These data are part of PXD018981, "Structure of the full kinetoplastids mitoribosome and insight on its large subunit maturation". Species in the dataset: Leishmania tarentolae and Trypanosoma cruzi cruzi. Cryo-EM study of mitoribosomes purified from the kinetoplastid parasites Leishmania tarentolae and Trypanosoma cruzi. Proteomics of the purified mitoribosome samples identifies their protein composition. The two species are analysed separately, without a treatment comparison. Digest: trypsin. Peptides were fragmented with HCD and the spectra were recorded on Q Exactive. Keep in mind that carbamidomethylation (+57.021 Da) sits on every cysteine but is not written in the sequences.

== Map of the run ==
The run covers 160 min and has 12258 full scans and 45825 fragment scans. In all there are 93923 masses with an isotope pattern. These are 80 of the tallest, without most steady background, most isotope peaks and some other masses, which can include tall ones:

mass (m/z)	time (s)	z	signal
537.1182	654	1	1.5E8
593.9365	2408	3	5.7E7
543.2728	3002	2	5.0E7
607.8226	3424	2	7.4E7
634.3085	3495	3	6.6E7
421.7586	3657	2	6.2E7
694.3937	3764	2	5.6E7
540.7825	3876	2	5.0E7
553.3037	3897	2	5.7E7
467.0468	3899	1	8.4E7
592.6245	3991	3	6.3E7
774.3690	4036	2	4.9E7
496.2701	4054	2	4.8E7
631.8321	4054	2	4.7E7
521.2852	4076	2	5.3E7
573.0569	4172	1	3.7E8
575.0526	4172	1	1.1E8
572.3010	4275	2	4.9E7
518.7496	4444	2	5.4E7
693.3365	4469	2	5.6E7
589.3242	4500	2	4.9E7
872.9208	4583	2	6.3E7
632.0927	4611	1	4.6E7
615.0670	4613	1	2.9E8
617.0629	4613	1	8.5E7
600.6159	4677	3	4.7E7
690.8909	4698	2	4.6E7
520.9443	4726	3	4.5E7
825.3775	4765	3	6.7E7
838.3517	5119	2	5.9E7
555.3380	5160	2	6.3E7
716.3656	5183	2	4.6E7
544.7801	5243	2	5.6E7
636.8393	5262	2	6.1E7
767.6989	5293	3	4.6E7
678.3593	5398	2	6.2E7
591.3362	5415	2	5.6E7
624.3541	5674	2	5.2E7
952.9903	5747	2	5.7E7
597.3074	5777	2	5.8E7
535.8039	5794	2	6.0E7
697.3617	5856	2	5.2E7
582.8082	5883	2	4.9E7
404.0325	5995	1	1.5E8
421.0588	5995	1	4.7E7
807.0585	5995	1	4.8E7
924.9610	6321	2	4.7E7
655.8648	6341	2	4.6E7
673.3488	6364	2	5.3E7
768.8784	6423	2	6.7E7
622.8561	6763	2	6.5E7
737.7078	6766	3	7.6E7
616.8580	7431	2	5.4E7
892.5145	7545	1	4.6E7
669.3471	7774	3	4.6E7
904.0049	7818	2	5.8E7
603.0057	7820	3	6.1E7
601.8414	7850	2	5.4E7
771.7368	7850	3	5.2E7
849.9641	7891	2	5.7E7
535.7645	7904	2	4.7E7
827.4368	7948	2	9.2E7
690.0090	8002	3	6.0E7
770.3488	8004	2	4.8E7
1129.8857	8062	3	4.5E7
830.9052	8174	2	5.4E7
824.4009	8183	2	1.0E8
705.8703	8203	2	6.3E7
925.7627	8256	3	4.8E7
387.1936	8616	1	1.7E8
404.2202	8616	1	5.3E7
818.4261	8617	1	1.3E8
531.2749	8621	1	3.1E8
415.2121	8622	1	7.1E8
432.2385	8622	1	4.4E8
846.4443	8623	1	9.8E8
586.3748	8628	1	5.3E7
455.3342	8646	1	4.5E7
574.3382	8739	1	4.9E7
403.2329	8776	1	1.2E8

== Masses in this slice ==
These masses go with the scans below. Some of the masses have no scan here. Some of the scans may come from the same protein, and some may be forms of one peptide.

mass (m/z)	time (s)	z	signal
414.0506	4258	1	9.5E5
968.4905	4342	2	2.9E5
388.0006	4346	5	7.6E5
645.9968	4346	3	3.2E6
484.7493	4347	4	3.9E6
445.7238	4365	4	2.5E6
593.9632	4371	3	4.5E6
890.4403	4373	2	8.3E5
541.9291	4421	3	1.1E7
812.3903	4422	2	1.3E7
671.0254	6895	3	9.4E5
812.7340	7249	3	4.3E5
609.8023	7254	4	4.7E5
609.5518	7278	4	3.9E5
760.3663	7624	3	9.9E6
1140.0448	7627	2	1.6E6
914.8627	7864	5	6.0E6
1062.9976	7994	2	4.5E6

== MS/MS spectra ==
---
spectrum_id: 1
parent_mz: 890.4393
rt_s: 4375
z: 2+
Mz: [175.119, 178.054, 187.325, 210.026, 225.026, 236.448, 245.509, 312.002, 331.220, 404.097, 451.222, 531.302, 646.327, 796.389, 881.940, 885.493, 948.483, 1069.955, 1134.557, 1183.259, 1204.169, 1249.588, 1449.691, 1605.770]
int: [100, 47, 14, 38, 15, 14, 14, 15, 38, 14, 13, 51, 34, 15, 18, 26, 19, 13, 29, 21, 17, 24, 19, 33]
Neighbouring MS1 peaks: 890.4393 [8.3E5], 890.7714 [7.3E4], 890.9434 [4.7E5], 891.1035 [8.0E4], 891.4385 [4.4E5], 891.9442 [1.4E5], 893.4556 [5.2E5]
Proposed peptide: AVQQALEHAADDAERR (prob. 90%)
Protein: Kinteoplast poly(A) polymerase complex 1 subunit (LtaPh_3228700, A0A640KPE5)
Peak assignments: 175.12 [y1], 531.30 [y4], 331.22 [y2], 646.33 [y5], 1605.77 [b15], 1134.56 [b11], 1249.59 [b12], 948.48 [b9], 881.94 [parent-NH3 2+], 796.39 [y14-H2O 2+]

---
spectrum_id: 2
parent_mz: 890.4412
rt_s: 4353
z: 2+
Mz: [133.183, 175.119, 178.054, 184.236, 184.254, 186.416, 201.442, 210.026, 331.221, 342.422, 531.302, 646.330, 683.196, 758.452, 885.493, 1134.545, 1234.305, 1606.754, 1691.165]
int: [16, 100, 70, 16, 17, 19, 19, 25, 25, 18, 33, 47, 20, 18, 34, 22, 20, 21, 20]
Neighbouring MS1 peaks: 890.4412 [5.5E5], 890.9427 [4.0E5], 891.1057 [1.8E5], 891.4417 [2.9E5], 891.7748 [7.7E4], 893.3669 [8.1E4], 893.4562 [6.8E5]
Same precursor as scan 1 and at about the same time. Shared peaks include scan 1's b11, y1, y2, y4 and y5.
Proposed peptide: AVQQALEHAADDAERR (prob. 90%)
Protein: Kinteoplast poly(A) polymerase complex 1 subunit (LtaPh_3228700, A0A640KPE5)
Peak assignments: 175.12 [y1], 646.33 [y5], 531.30 [y4], 331.22 [y2], 1134.55 [b11]

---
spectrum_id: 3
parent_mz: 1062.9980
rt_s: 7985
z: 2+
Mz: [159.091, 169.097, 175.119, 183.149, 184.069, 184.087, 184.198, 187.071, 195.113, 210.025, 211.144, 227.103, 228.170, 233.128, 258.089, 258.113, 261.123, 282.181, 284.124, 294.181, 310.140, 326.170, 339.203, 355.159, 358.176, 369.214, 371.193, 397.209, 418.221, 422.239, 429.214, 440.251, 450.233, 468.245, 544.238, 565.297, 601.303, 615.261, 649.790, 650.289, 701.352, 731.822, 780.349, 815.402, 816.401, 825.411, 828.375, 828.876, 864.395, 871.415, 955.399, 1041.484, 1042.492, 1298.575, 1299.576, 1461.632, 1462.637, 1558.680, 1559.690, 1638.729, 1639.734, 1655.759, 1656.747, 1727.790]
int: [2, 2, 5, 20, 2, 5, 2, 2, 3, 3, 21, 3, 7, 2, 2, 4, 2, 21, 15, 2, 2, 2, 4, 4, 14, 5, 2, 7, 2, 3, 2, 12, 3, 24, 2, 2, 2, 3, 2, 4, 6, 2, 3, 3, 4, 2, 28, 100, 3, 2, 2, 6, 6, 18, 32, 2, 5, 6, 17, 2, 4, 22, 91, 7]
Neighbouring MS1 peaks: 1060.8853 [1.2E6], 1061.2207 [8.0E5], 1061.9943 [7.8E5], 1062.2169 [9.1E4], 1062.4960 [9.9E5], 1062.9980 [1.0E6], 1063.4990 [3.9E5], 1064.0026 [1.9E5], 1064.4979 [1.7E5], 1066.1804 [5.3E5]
Proposed peptide: GEPLAPPYPCPENPWGWR via the M+2 peak (prob. 99%)
Protein: Kinteoplast poly(A) polymerase complex 1 subunit (LtaPh_3228700, A0A640KPE5)
Peak assignments: 828.88 [y13 2+ isotope], 1299.58 [y10 isotope], 828.38 [y13 2+], 468.25 [b5], 282.18 [internal-PLA], 1298.58 [y10], 1559.69 [y12 isotope], 284.12 [b3], 358.18 [internal-PPY], 440.25 [a5], 397.21 [b4], 1042.49 [y8 isotope], 701.35 [y5], 1558.68 [y12], 1041.48 [y8], 175.12 [y1], 1462.64 [y11 isotope], 369.21 [a4], 650.29 [y10 2+ isotope], 816.40 [y6 isotope], 1639.73 [y13-NH3 isotope], 815.40 [y6], 615.26 [internal-PPYPC], 450.23 [b5-H2O], 187.07 [b2], 825.41 [b8], 159.09 [immonium W], 565.30 [b6], 1638.73 [y13-NH3], 649.79 [y10 2+], 1461.63 [y11], 418.22 [y3], 429.21 [internal-APPY]

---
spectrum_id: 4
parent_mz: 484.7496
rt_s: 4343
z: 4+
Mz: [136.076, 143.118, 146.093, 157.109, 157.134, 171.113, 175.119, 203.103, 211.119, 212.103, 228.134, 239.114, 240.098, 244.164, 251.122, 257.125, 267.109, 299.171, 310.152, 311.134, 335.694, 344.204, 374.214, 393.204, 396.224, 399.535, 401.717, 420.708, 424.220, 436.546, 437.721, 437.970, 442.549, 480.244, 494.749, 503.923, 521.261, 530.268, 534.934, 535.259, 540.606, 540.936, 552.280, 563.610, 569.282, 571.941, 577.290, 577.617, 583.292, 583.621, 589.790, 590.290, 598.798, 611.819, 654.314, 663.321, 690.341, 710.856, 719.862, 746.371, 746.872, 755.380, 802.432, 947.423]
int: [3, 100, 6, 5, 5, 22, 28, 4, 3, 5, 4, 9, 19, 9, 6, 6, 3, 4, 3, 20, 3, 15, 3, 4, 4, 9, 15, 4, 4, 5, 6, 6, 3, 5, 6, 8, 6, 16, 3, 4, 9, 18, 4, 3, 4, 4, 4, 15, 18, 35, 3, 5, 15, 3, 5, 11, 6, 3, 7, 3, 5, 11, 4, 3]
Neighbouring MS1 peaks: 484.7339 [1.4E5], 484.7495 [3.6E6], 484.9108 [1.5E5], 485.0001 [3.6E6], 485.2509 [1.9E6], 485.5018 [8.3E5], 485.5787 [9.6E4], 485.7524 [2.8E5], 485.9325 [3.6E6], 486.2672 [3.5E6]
Proposed peptide: AVQQALEHAADDAERRR (prob. 99%)
Protein: Kinteoplast poly(A) polymerase complex 1 subunit (LtaPh_3228700, A0A640KPE5)
Peak assignments: 143.12 [a2], 175.12 [y1], 171.11 [b2], 530.27 [y9 2+], 344.20 [y5 2+], 598.80 [y10 2+], 401.72 [y6 2+], 755.38 [y13 2+], 663.32 [y11 2+], 244.16 [y3 2+], 239.11 [internal-EH-CO], 399.54 [y10 3+], 503.92 [y13 3+], 719.86 [y12 2+], 257.13 [internal-QQ], 521.26 [y9-H2O 2+], 494.75 [y8 2+], 654.31 [y11-H2O 2+], 746.87 [y13-NH3 2+], 157.11 [y1-H2O], 590.29 [y10-NH3 2+], 480.24 [y12 3+], 299.17 [b3], 393.20 [y6-NH3 2+], 228.13 [internal-VQ], 802.43 [y6], 746.37 [y13-H2O 2+], 589.79 [y10-H2O 2+], 442.55 [y11 3+], 710.86 [y12-H2O 2+], 335.69 [y5-NH3 2+], 267.11 [internal-EH]

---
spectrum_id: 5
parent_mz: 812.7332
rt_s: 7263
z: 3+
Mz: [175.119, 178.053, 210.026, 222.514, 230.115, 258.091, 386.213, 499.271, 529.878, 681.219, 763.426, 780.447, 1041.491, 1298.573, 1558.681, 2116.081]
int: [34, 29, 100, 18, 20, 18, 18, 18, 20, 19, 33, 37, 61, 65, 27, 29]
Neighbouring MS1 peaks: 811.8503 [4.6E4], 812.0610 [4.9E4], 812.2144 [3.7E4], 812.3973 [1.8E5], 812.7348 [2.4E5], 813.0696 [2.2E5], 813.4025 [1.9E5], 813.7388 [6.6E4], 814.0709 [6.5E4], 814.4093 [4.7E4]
Proposed peptide: RRGEPLAPPYPCPENPWGWR via the M+1 peak (prob. 90%)
Protein: Kinteoplast poly(A) polymerase complex 1 subunit (LtaPh_3228700, A0A640KPE5)
Peak assignments: 1298.57 [y10], 1041.49 [y8], 780.45 [b7], 175.12 [y1], 763.43 [b7-NH3], 1558.68 [y12], 499.27 [b4], 258.09 [internal-PC]

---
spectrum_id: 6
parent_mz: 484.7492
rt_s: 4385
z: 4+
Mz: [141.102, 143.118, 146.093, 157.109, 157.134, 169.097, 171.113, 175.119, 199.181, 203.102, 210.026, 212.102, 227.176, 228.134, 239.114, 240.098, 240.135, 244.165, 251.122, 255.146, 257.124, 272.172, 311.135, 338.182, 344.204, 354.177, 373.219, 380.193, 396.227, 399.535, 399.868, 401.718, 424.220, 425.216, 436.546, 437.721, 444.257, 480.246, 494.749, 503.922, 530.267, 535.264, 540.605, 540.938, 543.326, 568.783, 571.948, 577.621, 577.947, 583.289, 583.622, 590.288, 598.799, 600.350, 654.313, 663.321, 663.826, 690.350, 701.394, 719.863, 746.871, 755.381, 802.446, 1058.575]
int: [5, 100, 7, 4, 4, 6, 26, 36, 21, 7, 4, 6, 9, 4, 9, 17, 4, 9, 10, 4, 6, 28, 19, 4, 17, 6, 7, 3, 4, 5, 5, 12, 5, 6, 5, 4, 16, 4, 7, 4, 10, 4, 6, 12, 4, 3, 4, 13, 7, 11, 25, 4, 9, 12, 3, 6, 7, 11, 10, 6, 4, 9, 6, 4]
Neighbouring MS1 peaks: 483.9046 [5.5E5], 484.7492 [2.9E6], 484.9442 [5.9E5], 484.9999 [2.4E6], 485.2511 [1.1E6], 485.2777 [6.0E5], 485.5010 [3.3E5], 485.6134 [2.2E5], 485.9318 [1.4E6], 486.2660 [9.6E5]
The same precursor as scan 4. The peaks in common include scan 4's y9 2+, y10 2+, y10 3+, y11 2+, y12 2+, y12 3+, y13 2+ and y13 3+.
Proposed peptide: AVQQALEHAADDAERRR (prob. 99%)
Protein: Kinteoplast poly(A) polymerase complex 1 subunit (LtaPh_3228700, A0A640KPE5)
Peak assignments: 143.12 [a2], 175.12 [y1], 171.11 [b2], 344.20 [y5 2+], 401.72 [y6 2+], 530.27 [y9 2+], 598.80 [y10 2+], 244.17 [y3 2+], 755.38 [y13 2+], 494.75 [y8 2+], 663.83 [y11 2+ isotope], 257.12 [internal-QQ], 663.32 [y11 2+], 719.86 [y12 2+], 399.87 [y10 3+ isotope], 399.54 [y10 3+], 746.87 [y13-NH3 2+], 503.92 [y13 3+], 228.13 [internal-VQ], 480.25 [y12 3+], 157.11 [y1-H2O], 590.29 [y10-NH3 2+], 654.31 [y11-H2O 2+], 380.19 [internal-LEH]

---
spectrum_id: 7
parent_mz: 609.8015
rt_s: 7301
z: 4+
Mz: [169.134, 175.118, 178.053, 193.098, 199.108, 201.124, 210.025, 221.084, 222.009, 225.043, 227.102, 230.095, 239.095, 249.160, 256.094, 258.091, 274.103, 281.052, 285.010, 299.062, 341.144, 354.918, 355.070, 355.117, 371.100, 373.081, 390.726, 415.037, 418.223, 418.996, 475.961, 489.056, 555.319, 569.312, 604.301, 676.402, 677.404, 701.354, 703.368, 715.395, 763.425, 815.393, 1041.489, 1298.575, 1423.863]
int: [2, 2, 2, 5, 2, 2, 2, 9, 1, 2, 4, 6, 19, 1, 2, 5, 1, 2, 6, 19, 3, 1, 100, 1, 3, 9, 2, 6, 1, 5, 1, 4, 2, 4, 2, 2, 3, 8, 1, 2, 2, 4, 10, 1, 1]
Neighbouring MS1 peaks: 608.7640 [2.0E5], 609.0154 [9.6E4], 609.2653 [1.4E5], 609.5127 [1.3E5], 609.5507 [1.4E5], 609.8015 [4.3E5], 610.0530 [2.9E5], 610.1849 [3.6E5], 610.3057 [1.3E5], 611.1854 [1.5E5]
Proposed peptide: RRGEPLAPPYPCPENPWGWR via the M+1 peak (prob. 90%)
Protein: Kinteoplast poly(A) polymerase complex 1 subunit (LtaPh_3228700, A0A640KPE5)
Peak assignments: 1041.49 [y8], 701.35 [y5], 815.39 [y6], 569.31 [b10 2+], 390.73 [b7 2+], 175.12 [y1], 604.30 [y4], 763.43 [b7-NH3], 1298.58 [y10], 418.22 [y3]

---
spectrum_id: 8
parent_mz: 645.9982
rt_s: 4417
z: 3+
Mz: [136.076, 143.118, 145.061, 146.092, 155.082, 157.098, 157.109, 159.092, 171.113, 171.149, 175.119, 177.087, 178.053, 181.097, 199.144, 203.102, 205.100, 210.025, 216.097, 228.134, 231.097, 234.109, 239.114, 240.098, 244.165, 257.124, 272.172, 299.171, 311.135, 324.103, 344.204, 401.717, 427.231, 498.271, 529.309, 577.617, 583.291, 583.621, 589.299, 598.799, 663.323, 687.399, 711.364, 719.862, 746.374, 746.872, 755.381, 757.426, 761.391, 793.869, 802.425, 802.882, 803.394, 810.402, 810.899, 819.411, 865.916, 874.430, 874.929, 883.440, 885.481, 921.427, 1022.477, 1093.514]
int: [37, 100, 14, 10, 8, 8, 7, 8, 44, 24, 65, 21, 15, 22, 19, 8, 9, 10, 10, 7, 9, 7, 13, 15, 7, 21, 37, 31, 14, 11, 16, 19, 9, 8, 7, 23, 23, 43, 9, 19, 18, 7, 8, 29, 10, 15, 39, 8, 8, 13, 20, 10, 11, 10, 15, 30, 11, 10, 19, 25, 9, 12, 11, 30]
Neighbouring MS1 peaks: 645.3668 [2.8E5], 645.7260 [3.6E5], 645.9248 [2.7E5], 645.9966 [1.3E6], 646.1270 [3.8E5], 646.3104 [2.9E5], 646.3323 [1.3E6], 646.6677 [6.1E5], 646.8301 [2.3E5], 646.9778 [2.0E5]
The same neutral mass as scan 4, at another charge. The peaks in common include scan 4's y3 2+, y5 2+, y6, y6 2+, y10 2+, y11 2+, y12 2+ and y13 2+.
Proposed peptide: AVQQALEHAADDAERRR (prob. 99%)
Protein: Kinteoplast poly(A) polymerase complex 1 subunit (LtaPh_3228700, A0A640KPE5)
Peak assignments: 143.12 [a2], 175.12 [y1], 171.11 [b2], 755.38 [y13 2+], 299.17 [b3], 819.41 [y14 2+], 719.86 [y12 2+], 883.44 [y15 2+], 257.12 [internal-QQ], 802.43 [y6], 598.80 [y10 2+], 401.72 [y6 2+], 874.93 [y15-NH3 2+], 663.32 [y11 2+], 344.20 [y5 2+], 810.90 [y14-NH3 2+], 746.87 [y13-NH3 2+], 874.43 [y15-H2O 2+], 810.40 [y14-H2O 2+], 746.37 [y13-H2O 2+], 589.30 [y15 3+], 427.23 [b4], 498.27 [b5], 228.13 [internal-VQ], 687.40 [y5], 244.17 [y3 2+], 157.11 [y1-H2O]

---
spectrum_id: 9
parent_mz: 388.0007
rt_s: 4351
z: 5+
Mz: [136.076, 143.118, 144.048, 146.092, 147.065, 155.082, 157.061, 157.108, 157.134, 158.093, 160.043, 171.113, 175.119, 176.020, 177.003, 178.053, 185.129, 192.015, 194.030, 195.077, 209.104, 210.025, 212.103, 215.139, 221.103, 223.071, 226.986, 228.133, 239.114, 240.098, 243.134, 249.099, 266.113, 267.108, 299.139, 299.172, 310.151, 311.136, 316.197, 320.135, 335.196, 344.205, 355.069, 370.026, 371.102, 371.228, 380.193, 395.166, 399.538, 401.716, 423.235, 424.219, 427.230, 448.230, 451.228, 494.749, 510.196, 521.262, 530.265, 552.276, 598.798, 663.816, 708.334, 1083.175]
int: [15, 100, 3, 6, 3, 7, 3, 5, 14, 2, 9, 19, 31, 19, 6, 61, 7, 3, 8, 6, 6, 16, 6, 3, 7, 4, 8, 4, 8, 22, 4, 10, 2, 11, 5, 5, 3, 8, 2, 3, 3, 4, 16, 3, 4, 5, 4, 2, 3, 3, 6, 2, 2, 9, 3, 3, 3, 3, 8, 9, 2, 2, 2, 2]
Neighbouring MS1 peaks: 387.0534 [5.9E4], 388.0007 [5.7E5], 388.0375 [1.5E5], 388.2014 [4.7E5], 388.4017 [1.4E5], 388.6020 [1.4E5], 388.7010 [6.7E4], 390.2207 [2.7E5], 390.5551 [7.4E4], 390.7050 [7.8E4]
Same neutral mass as scan 6, at another charge. Shared peaks include that scan's b2, y1, y5 2+, y6 2+, y8 2+, y9 2+, y10 2+ and y10 3+.
Proposed peptide: AVQQALEHAADDAERRR (prob. 99%)
Protein: Kinteoplast poly(A) polymerase complex 1 subunit (LtaPh_3228700, A0A640KPE5)
Peak assignments: 143.12 [a2], 175.12 [y1], 171.11 [b2], 530.27 [y9 2+], 157.11 [y1-H2O], 299.17 [b3], 380.19 [internal-LEH], 344.21 [y5 2+], 494.75 [y8 2+], 399.54 [y10 3+], 335.20 [y5-H2O 2+], 401.72 [y6 2+], 521.26 [y9-H2O 2+], 451.23 [internal-ALEH], 598.80 [y10 2+], 395.17 [internal-HAAD], 427.23 [b4], 158.09 [y1-NH3]

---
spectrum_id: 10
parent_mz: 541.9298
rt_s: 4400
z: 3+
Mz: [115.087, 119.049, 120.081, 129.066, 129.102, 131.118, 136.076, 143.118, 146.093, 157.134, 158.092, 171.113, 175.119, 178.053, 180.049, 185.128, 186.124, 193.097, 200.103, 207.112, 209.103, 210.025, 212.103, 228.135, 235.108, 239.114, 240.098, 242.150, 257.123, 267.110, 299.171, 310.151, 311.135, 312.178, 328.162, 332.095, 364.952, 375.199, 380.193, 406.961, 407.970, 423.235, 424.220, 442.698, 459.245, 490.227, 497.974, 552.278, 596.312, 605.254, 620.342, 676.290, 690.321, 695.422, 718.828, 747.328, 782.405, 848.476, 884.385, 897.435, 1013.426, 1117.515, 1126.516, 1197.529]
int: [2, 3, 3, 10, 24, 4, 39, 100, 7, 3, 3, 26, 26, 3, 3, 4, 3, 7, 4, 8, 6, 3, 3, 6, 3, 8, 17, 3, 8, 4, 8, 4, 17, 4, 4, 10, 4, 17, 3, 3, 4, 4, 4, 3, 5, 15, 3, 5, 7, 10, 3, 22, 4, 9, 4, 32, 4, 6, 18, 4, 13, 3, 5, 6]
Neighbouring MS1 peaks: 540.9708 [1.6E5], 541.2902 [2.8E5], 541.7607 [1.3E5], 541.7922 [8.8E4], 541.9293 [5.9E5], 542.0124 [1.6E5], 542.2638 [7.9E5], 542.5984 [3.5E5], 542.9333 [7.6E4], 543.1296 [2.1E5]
Relative to scan 1, the neutral mass is about 156.10 Da lighter. The peaks in common include that scan's y1. Moved by the same mass: that scan's y4 to 375.20 (y3 here), y5 to 490.23 (y4 here).
Proposed peptide: AVQQALEHAADDAER (prob. 99%)
Protein: Kinteoplast poly(A) polymerase complex 1 subunit (LtaPh_3228700, A0A640KPE5)
Peak assignments: 143.12 [a2], 747.33 [y7], 175.12 [y1], 171.11 [b2], 676.29 [y6], 884.39 [y8], 375.20 [y3], 490.23 [y4], 1013.43 [y9], 605.25 [y5], 299.17 [b3], 239.11 [internal-EH-CO], 257.12 [internal-QQ], 209.10 [internal-HA], 228.14 [internal-VQ], 1126.52 [y10], 267.11 [internal-EH], 328.16 [internal-QQA], 718.83 [y13-NH3 2+], 200.10 [internal-QA], 185.13 [internal-AL], 442.70 [y8 2+], 158.09 [y1-NH3], 157.13 [internal-AL-CO], 380.19 [internal-LEH]

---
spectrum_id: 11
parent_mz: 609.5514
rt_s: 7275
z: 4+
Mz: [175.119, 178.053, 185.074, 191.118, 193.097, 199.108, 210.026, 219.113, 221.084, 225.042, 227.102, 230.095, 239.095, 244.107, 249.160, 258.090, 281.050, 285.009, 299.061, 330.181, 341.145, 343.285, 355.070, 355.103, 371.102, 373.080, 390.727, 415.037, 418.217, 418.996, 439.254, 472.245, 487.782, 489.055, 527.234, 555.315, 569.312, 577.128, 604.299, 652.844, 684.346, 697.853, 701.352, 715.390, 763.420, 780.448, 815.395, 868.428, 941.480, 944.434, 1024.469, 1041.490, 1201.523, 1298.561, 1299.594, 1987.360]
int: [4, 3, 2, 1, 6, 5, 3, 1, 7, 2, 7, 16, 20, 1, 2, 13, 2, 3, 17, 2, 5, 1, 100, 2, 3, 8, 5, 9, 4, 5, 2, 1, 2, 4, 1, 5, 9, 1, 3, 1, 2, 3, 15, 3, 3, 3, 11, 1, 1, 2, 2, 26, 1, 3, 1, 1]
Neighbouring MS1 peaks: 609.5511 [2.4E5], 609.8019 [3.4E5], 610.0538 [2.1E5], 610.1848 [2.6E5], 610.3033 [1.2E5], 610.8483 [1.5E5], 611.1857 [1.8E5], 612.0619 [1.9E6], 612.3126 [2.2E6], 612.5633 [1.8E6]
Proposed peptide: RRGEPLAPPYPCPENPWGWR (prob. 99%)
Protein: Kinteoplast poly(A) polymerase complex 1 subunit (LtaPh_3228700, A0A640KPE5)
Peak assignments: 1041.49 [y8], 701.35 [y5], 815.40 [y6], 569.31 [b10 2+], 341.15 [internal-PEN], 390.73 [b7 2+], 175.12 [y1], 418.22 [y3], 763.42 [b7-NH3], 697.85 [b12 2+], 780.45 [b7], 604.30 [y4], 439.25 [b8 2+], 1024.47 [y8-NH3], 944.43 [y7], 487.78 [b9 2+], 1201.52 [y9]

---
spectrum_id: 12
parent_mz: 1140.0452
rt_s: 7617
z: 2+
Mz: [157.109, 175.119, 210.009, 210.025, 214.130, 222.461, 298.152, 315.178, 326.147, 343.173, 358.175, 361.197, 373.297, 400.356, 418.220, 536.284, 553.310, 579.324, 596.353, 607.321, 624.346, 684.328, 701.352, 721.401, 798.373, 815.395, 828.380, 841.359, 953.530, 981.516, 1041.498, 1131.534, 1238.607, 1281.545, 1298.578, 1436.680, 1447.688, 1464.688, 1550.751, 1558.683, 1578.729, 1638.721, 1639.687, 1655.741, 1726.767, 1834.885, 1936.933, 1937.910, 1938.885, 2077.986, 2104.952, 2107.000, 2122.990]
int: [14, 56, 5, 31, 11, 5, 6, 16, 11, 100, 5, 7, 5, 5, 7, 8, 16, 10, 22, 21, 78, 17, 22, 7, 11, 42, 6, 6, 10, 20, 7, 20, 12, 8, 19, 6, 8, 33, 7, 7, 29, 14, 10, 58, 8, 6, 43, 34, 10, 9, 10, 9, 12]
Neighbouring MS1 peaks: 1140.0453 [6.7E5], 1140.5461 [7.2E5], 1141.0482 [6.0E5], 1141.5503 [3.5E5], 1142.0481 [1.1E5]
Compared with scan 11, this peptide measures about 156.10 Da lighter. Recurring here: that scan's y1, y3, y5, y6 and y8. Shifted by that mass: scan 11's b7 to 624.35 (b6 here).
Proposed peptide: RGEPLAPPYPCPENPWGWR (prob. 99%)
Protein: Kinteoplast poly(A) polymerase complex 1 subunit (LtaPh_3228700, A0A640KPE5)
Peak assignments: 343.17 [b3], 624.35 [b6], 1655.74 [y13], 175.12 [y1], 1936.93 [y16], 815.40 [y6], 1464.69 [b13], 1578.73 [b14], 701.35 [y5], 596.35 [a6], 607.32 [b6-NH3], 981.52 [b9], 1131.53 [parent-NH3 2+], 1298.58 [y10], 684.33 [y5-NH3], 553.31 [b5], 315.18 [a3], 1638.72 [y13-NH3], 157.11 [y1-H2O], 1238.61 [b11], 2122.99 [y18], 326.15 [b3-NH3], 798.37 [y6-NH3], 214.13 [b2], 2104.95 [b18], 536.28 [b5-NH3], 1447.69 [b13-NH3], 1281.55 [y10-NH3], 1726.77 [y14], 1558.68 [y12], 721.40 [b7], 361.20 [y2], 418.22 [y3], 1550.75 [a14], 1041.50 [y8], 828.38 [y13 2+], 358.18 [internal-PPY]

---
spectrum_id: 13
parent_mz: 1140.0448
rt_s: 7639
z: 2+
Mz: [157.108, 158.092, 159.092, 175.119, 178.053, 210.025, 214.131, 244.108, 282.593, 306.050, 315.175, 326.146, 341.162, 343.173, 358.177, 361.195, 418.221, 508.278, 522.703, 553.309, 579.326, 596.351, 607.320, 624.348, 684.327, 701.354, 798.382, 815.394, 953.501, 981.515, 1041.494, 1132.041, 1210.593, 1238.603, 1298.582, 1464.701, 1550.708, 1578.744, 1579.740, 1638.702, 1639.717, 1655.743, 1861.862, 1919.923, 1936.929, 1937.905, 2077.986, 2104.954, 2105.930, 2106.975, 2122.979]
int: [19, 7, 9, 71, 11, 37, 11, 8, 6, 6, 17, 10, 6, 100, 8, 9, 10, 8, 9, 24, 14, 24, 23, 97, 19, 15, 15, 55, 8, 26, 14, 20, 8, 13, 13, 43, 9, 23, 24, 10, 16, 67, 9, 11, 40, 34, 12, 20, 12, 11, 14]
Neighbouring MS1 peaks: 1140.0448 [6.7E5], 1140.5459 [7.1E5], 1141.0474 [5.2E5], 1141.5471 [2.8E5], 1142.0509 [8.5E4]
Same precursor as scan 12 and at about the same time. Recurring here: that scan's y3, y5, y6, y8, y10, y13, y16 and y18.
Proposed peptide: RGEPLAPPYPCPENPWGWR (prob. 99%)
Protein: Kinteoplast poly(A) polymerase complex 1 subunit (LtaPh_3228700, A0A640KPE5)
Peak assignments: 343.17 [b3], 624.35 [b6], 175.12 [y1], 1655.74 [y13], 815.39 [y6], 1464.70 [b13], 1936.93 [y16], 981.52 [b9], 1579.74 [b14 isotope], 596.35 [a6], 553.31 [b5], 607.32 [b6-NH3], 1578.74 [b14], 2104.95 [b18], 157.11 [y1-H2O], 684.33 [y5-NH3], 315.18 [a3], 1639.72 [y13-NH3 isotope], 701.35 [y5], 2122.98 [y18], 1041.49 [y8], 1238.60 [b11], 1298.58 [y10], 214.13 [b2], 1638.70 [y13-NH3], 326.15 [b3-NH3], 418.22 [y3], 1861.86 [b16], 159.09 [immonium W], 361.20 [y2], 358.18 [internal-PPY], 244.11 [internal-WG], 158.09 [y1-NH3], 341.16 [internal-PWG]

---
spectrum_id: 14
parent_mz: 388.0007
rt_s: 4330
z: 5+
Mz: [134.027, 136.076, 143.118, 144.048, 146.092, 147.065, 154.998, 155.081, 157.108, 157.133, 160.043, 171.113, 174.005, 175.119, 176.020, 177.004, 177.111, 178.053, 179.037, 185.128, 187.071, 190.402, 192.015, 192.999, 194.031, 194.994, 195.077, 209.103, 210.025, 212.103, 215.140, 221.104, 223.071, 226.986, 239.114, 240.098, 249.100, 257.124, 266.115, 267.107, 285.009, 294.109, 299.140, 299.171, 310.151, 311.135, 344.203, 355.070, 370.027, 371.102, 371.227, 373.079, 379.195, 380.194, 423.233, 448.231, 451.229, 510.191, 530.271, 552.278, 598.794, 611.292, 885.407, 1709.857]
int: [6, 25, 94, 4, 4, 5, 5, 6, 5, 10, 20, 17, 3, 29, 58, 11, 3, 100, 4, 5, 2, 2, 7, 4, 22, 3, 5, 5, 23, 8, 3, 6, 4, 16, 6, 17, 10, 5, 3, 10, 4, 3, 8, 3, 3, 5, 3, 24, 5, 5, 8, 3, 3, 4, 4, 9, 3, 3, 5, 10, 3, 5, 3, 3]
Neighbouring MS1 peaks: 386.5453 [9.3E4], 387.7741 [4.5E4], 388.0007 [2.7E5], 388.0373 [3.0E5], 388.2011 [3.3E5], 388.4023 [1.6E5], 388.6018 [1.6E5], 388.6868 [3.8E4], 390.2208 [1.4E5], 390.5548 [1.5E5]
The same precursor as scan 9 and at about the same time. Recurring here: that scan's b2, b3, y1, y5 2+, y9 2+ and y10 2+.
Proposed peptide: AVQQALEHAADDAERRR (prob. 90%)
Protein: Kinteoplast poly(A) polymerase complex 1 subunit (LtaPh_3228700, A0A640KPE5)
Peak assignments: 143.12 [a2], 175.12 [y1], 171.11 [b2], 157.11 [y1-H2O], 530.27 [y9 2+], 380.19 [internal-LEH], 299.17 [b3], 451.23 [internal-ALEH], 598.79 [y10 2+], 344.20 [y5 2+]

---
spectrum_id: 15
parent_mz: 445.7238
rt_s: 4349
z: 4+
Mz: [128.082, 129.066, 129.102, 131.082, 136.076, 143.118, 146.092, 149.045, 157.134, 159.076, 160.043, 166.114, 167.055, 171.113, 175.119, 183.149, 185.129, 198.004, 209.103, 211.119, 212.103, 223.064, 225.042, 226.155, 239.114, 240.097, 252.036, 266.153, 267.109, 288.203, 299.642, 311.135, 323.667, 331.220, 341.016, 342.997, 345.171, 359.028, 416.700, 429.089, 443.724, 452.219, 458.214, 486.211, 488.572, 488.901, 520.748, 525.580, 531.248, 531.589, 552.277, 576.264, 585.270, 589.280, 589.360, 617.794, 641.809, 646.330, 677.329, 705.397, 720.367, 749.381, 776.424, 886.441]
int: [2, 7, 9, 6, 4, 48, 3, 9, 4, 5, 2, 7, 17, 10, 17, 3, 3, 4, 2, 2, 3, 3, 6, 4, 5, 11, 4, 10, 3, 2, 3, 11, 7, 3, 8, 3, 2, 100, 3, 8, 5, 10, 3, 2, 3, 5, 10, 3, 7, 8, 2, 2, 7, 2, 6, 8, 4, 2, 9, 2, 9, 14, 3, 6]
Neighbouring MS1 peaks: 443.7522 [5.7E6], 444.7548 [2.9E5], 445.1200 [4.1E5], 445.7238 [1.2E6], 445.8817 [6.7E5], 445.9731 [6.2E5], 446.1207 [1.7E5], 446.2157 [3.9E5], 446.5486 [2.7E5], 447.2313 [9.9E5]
Same neutral mass as scan 2, in a different charge state and at about the same time. Recurring here: scan 2's y1, y2 and y5.
Proposed peptide: AVQQALEHAADDAERR (prob. 99%)
Protein: Kinteoplast poly(A) polymerase complex 1 subunit (LtaPh_3228700, A0A640KPE5)
Peak assignments: 143.12 [a2], 175.12 [y1], 171.11 [b2], 520.75 [y9 2+], 266.15 [y4 2+], 452.22 [y8 2+], 677.33 [y12 2+], 323.67 [y5 2+], 166.11 [y2 2+], 585.27 [y10 2+], 641.81 [y11 2+], 416.70 [y7 2+], 331.22 [y2], 646.33 [y5], 576.26 [y10-H2O 2+]

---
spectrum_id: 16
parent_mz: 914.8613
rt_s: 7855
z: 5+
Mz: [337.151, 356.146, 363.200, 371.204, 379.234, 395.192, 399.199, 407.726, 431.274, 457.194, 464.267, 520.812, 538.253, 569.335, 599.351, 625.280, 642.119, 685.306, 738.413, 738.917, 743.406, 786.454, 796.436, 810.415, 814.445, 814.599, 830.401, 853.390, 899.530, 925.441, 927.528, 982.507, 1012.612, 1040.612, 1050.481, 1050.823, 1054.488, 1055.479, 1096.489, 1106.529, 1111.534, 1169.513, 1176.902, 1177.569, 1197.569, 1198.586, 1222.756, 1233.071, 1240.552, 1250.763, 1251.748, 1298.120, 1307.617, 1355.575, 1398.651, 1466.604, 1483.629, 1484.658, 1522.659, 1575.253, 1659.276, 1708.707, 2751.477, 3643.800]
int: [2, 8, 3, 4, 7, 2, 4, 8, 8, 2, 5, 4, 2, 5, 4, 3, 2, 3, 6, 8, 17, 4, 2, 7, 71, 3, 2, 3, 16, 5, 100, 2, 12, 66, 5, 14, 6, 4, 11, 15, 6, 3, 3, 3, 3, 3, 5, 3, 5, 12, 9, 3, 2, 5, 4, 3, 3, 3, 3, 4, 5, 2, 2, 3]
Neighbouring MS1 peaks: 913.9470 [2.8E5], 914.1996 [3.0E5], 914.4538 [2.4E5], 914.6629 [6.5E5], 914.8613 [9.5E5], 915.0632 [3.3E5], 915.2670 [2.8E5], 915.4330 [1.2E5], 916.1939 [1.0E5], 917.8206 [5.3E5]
Proposed peptide: QCTSATMLHRVEYTPLHCALLEKHQECVHLLLYYLSR (prob. 60%)
Protein: SPRY domain-containing protein (ECC02_003202, A0A7J6YCC3, Trypanosoma cruzi), if the peptide is right
Peak assignments: 927.53 [y7], 814.45 [y6], 1040.61 [y8], 407.73 [y6 2+], 464.27 [y7 2+], 520.81 [y8 2+], 1169.51 [b10-NH3], 1298.12 [b22-NH3 2+], 796.44 [y6-H2O]

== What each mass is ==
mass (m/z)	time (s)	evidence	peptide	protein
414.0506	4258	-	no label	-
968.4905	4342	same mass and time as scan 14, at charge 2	AVQQALEHAADDAERRR	Kinteoplast poly(A) polymerase complex 1 subunit (A0A640KPE5)
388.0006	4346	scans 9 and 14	AVQQALEHAADDAERRR	Kinteoplast poly(A) polymerase complex 1 subunit (A0A640KPE5)
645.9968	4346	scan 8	AVQQALEHAADDAERRR	Kinteoplast poly(A) polymerase complex 1 subunit (A0A640KPE5)
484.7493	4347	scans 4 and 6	AVQQALEHAADDAERRR	Kinteoplast poly(A) polymerase complex 1 subunit (A0A640KPE5)
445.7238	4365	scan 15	AVQQALEHAADDAERR	Kinteoplast poly(A) polymerase complex 1 subunit (A0A640KPE5)
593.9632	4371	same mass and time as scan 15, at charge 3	AVQQALEHAADDAERR	Kinteoplast poly(A) polymerase complex 1 subunit (A0A640KPE5)
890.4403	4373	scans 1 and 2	AVQQALEHAADDAERR	Kinteoplast poly(A) polymerase complex 1 subunit (A0A640KPE5)
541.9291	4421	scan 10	AVQQALEHAADDAER	Kinteoplast poly(A) polymerase complex 1 subunit (A0A640KPE5)
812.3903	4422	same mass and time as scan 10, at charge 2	AVQQALEHAADDAER	Kinteoplast poly(A) polymerase complex 1 subunit (A0A640KPE5)
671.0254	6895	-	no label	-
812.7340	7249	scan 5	RRGEPLAPPYPCPENPWGWR via the M+1 peak	Kinteoplast poly(A) polymerase complex 1 subunit (A0A640KPE5)
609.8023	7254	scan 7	RRGEPLAPPYPCPENPWGWR via the M+1 peak	Kinteoplast poly(A) polymerase complex 1 subunit (A0A640KPE5)
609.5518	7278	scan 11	RRGEPLAPPYPCPENPWGWR	Kinteoplast poly(A) polymerase complex 1 subunit (A0A640KPE5)
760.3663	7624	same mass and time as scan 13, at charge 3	RGEPLAPPYPCPENPWGWR	Kinteoplast poly(A) polymerase complex 1 subunit (A0A640KPE5)
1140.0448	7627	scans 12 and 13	RGEPLAPPYPCPENPWGWR	Kinteoplast poly(A) polymerase complex 1 subunit (A0A640KPE5)
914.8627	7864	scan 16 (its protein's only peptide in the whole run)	QCTSATMLHRVEYTPLHCALLEKHQECVHLLLYYLSR (uncertain)	SPRY domain-containing protein (A0A7J6YCC3), if the peptide is right (rests on one peptide)
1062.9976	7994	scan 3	GEPLAPPYPCPENPWGWR via the M+2 peak	Kinteoplast poly(A) polymerase complex 1 subunit (A0A640KPE5)

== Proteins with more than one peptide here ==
- Scans 1, 2, 3, 4, 5, 6, 7, 8, 9, 10, 11, 12, 13, 14 and 15: 6 peptides of Kinteoplast poly(A) polymerase complex 1 subunit (LtaPh_3228700, A0A640KPE5). These scans cover residues 795-830 of its 838 residues.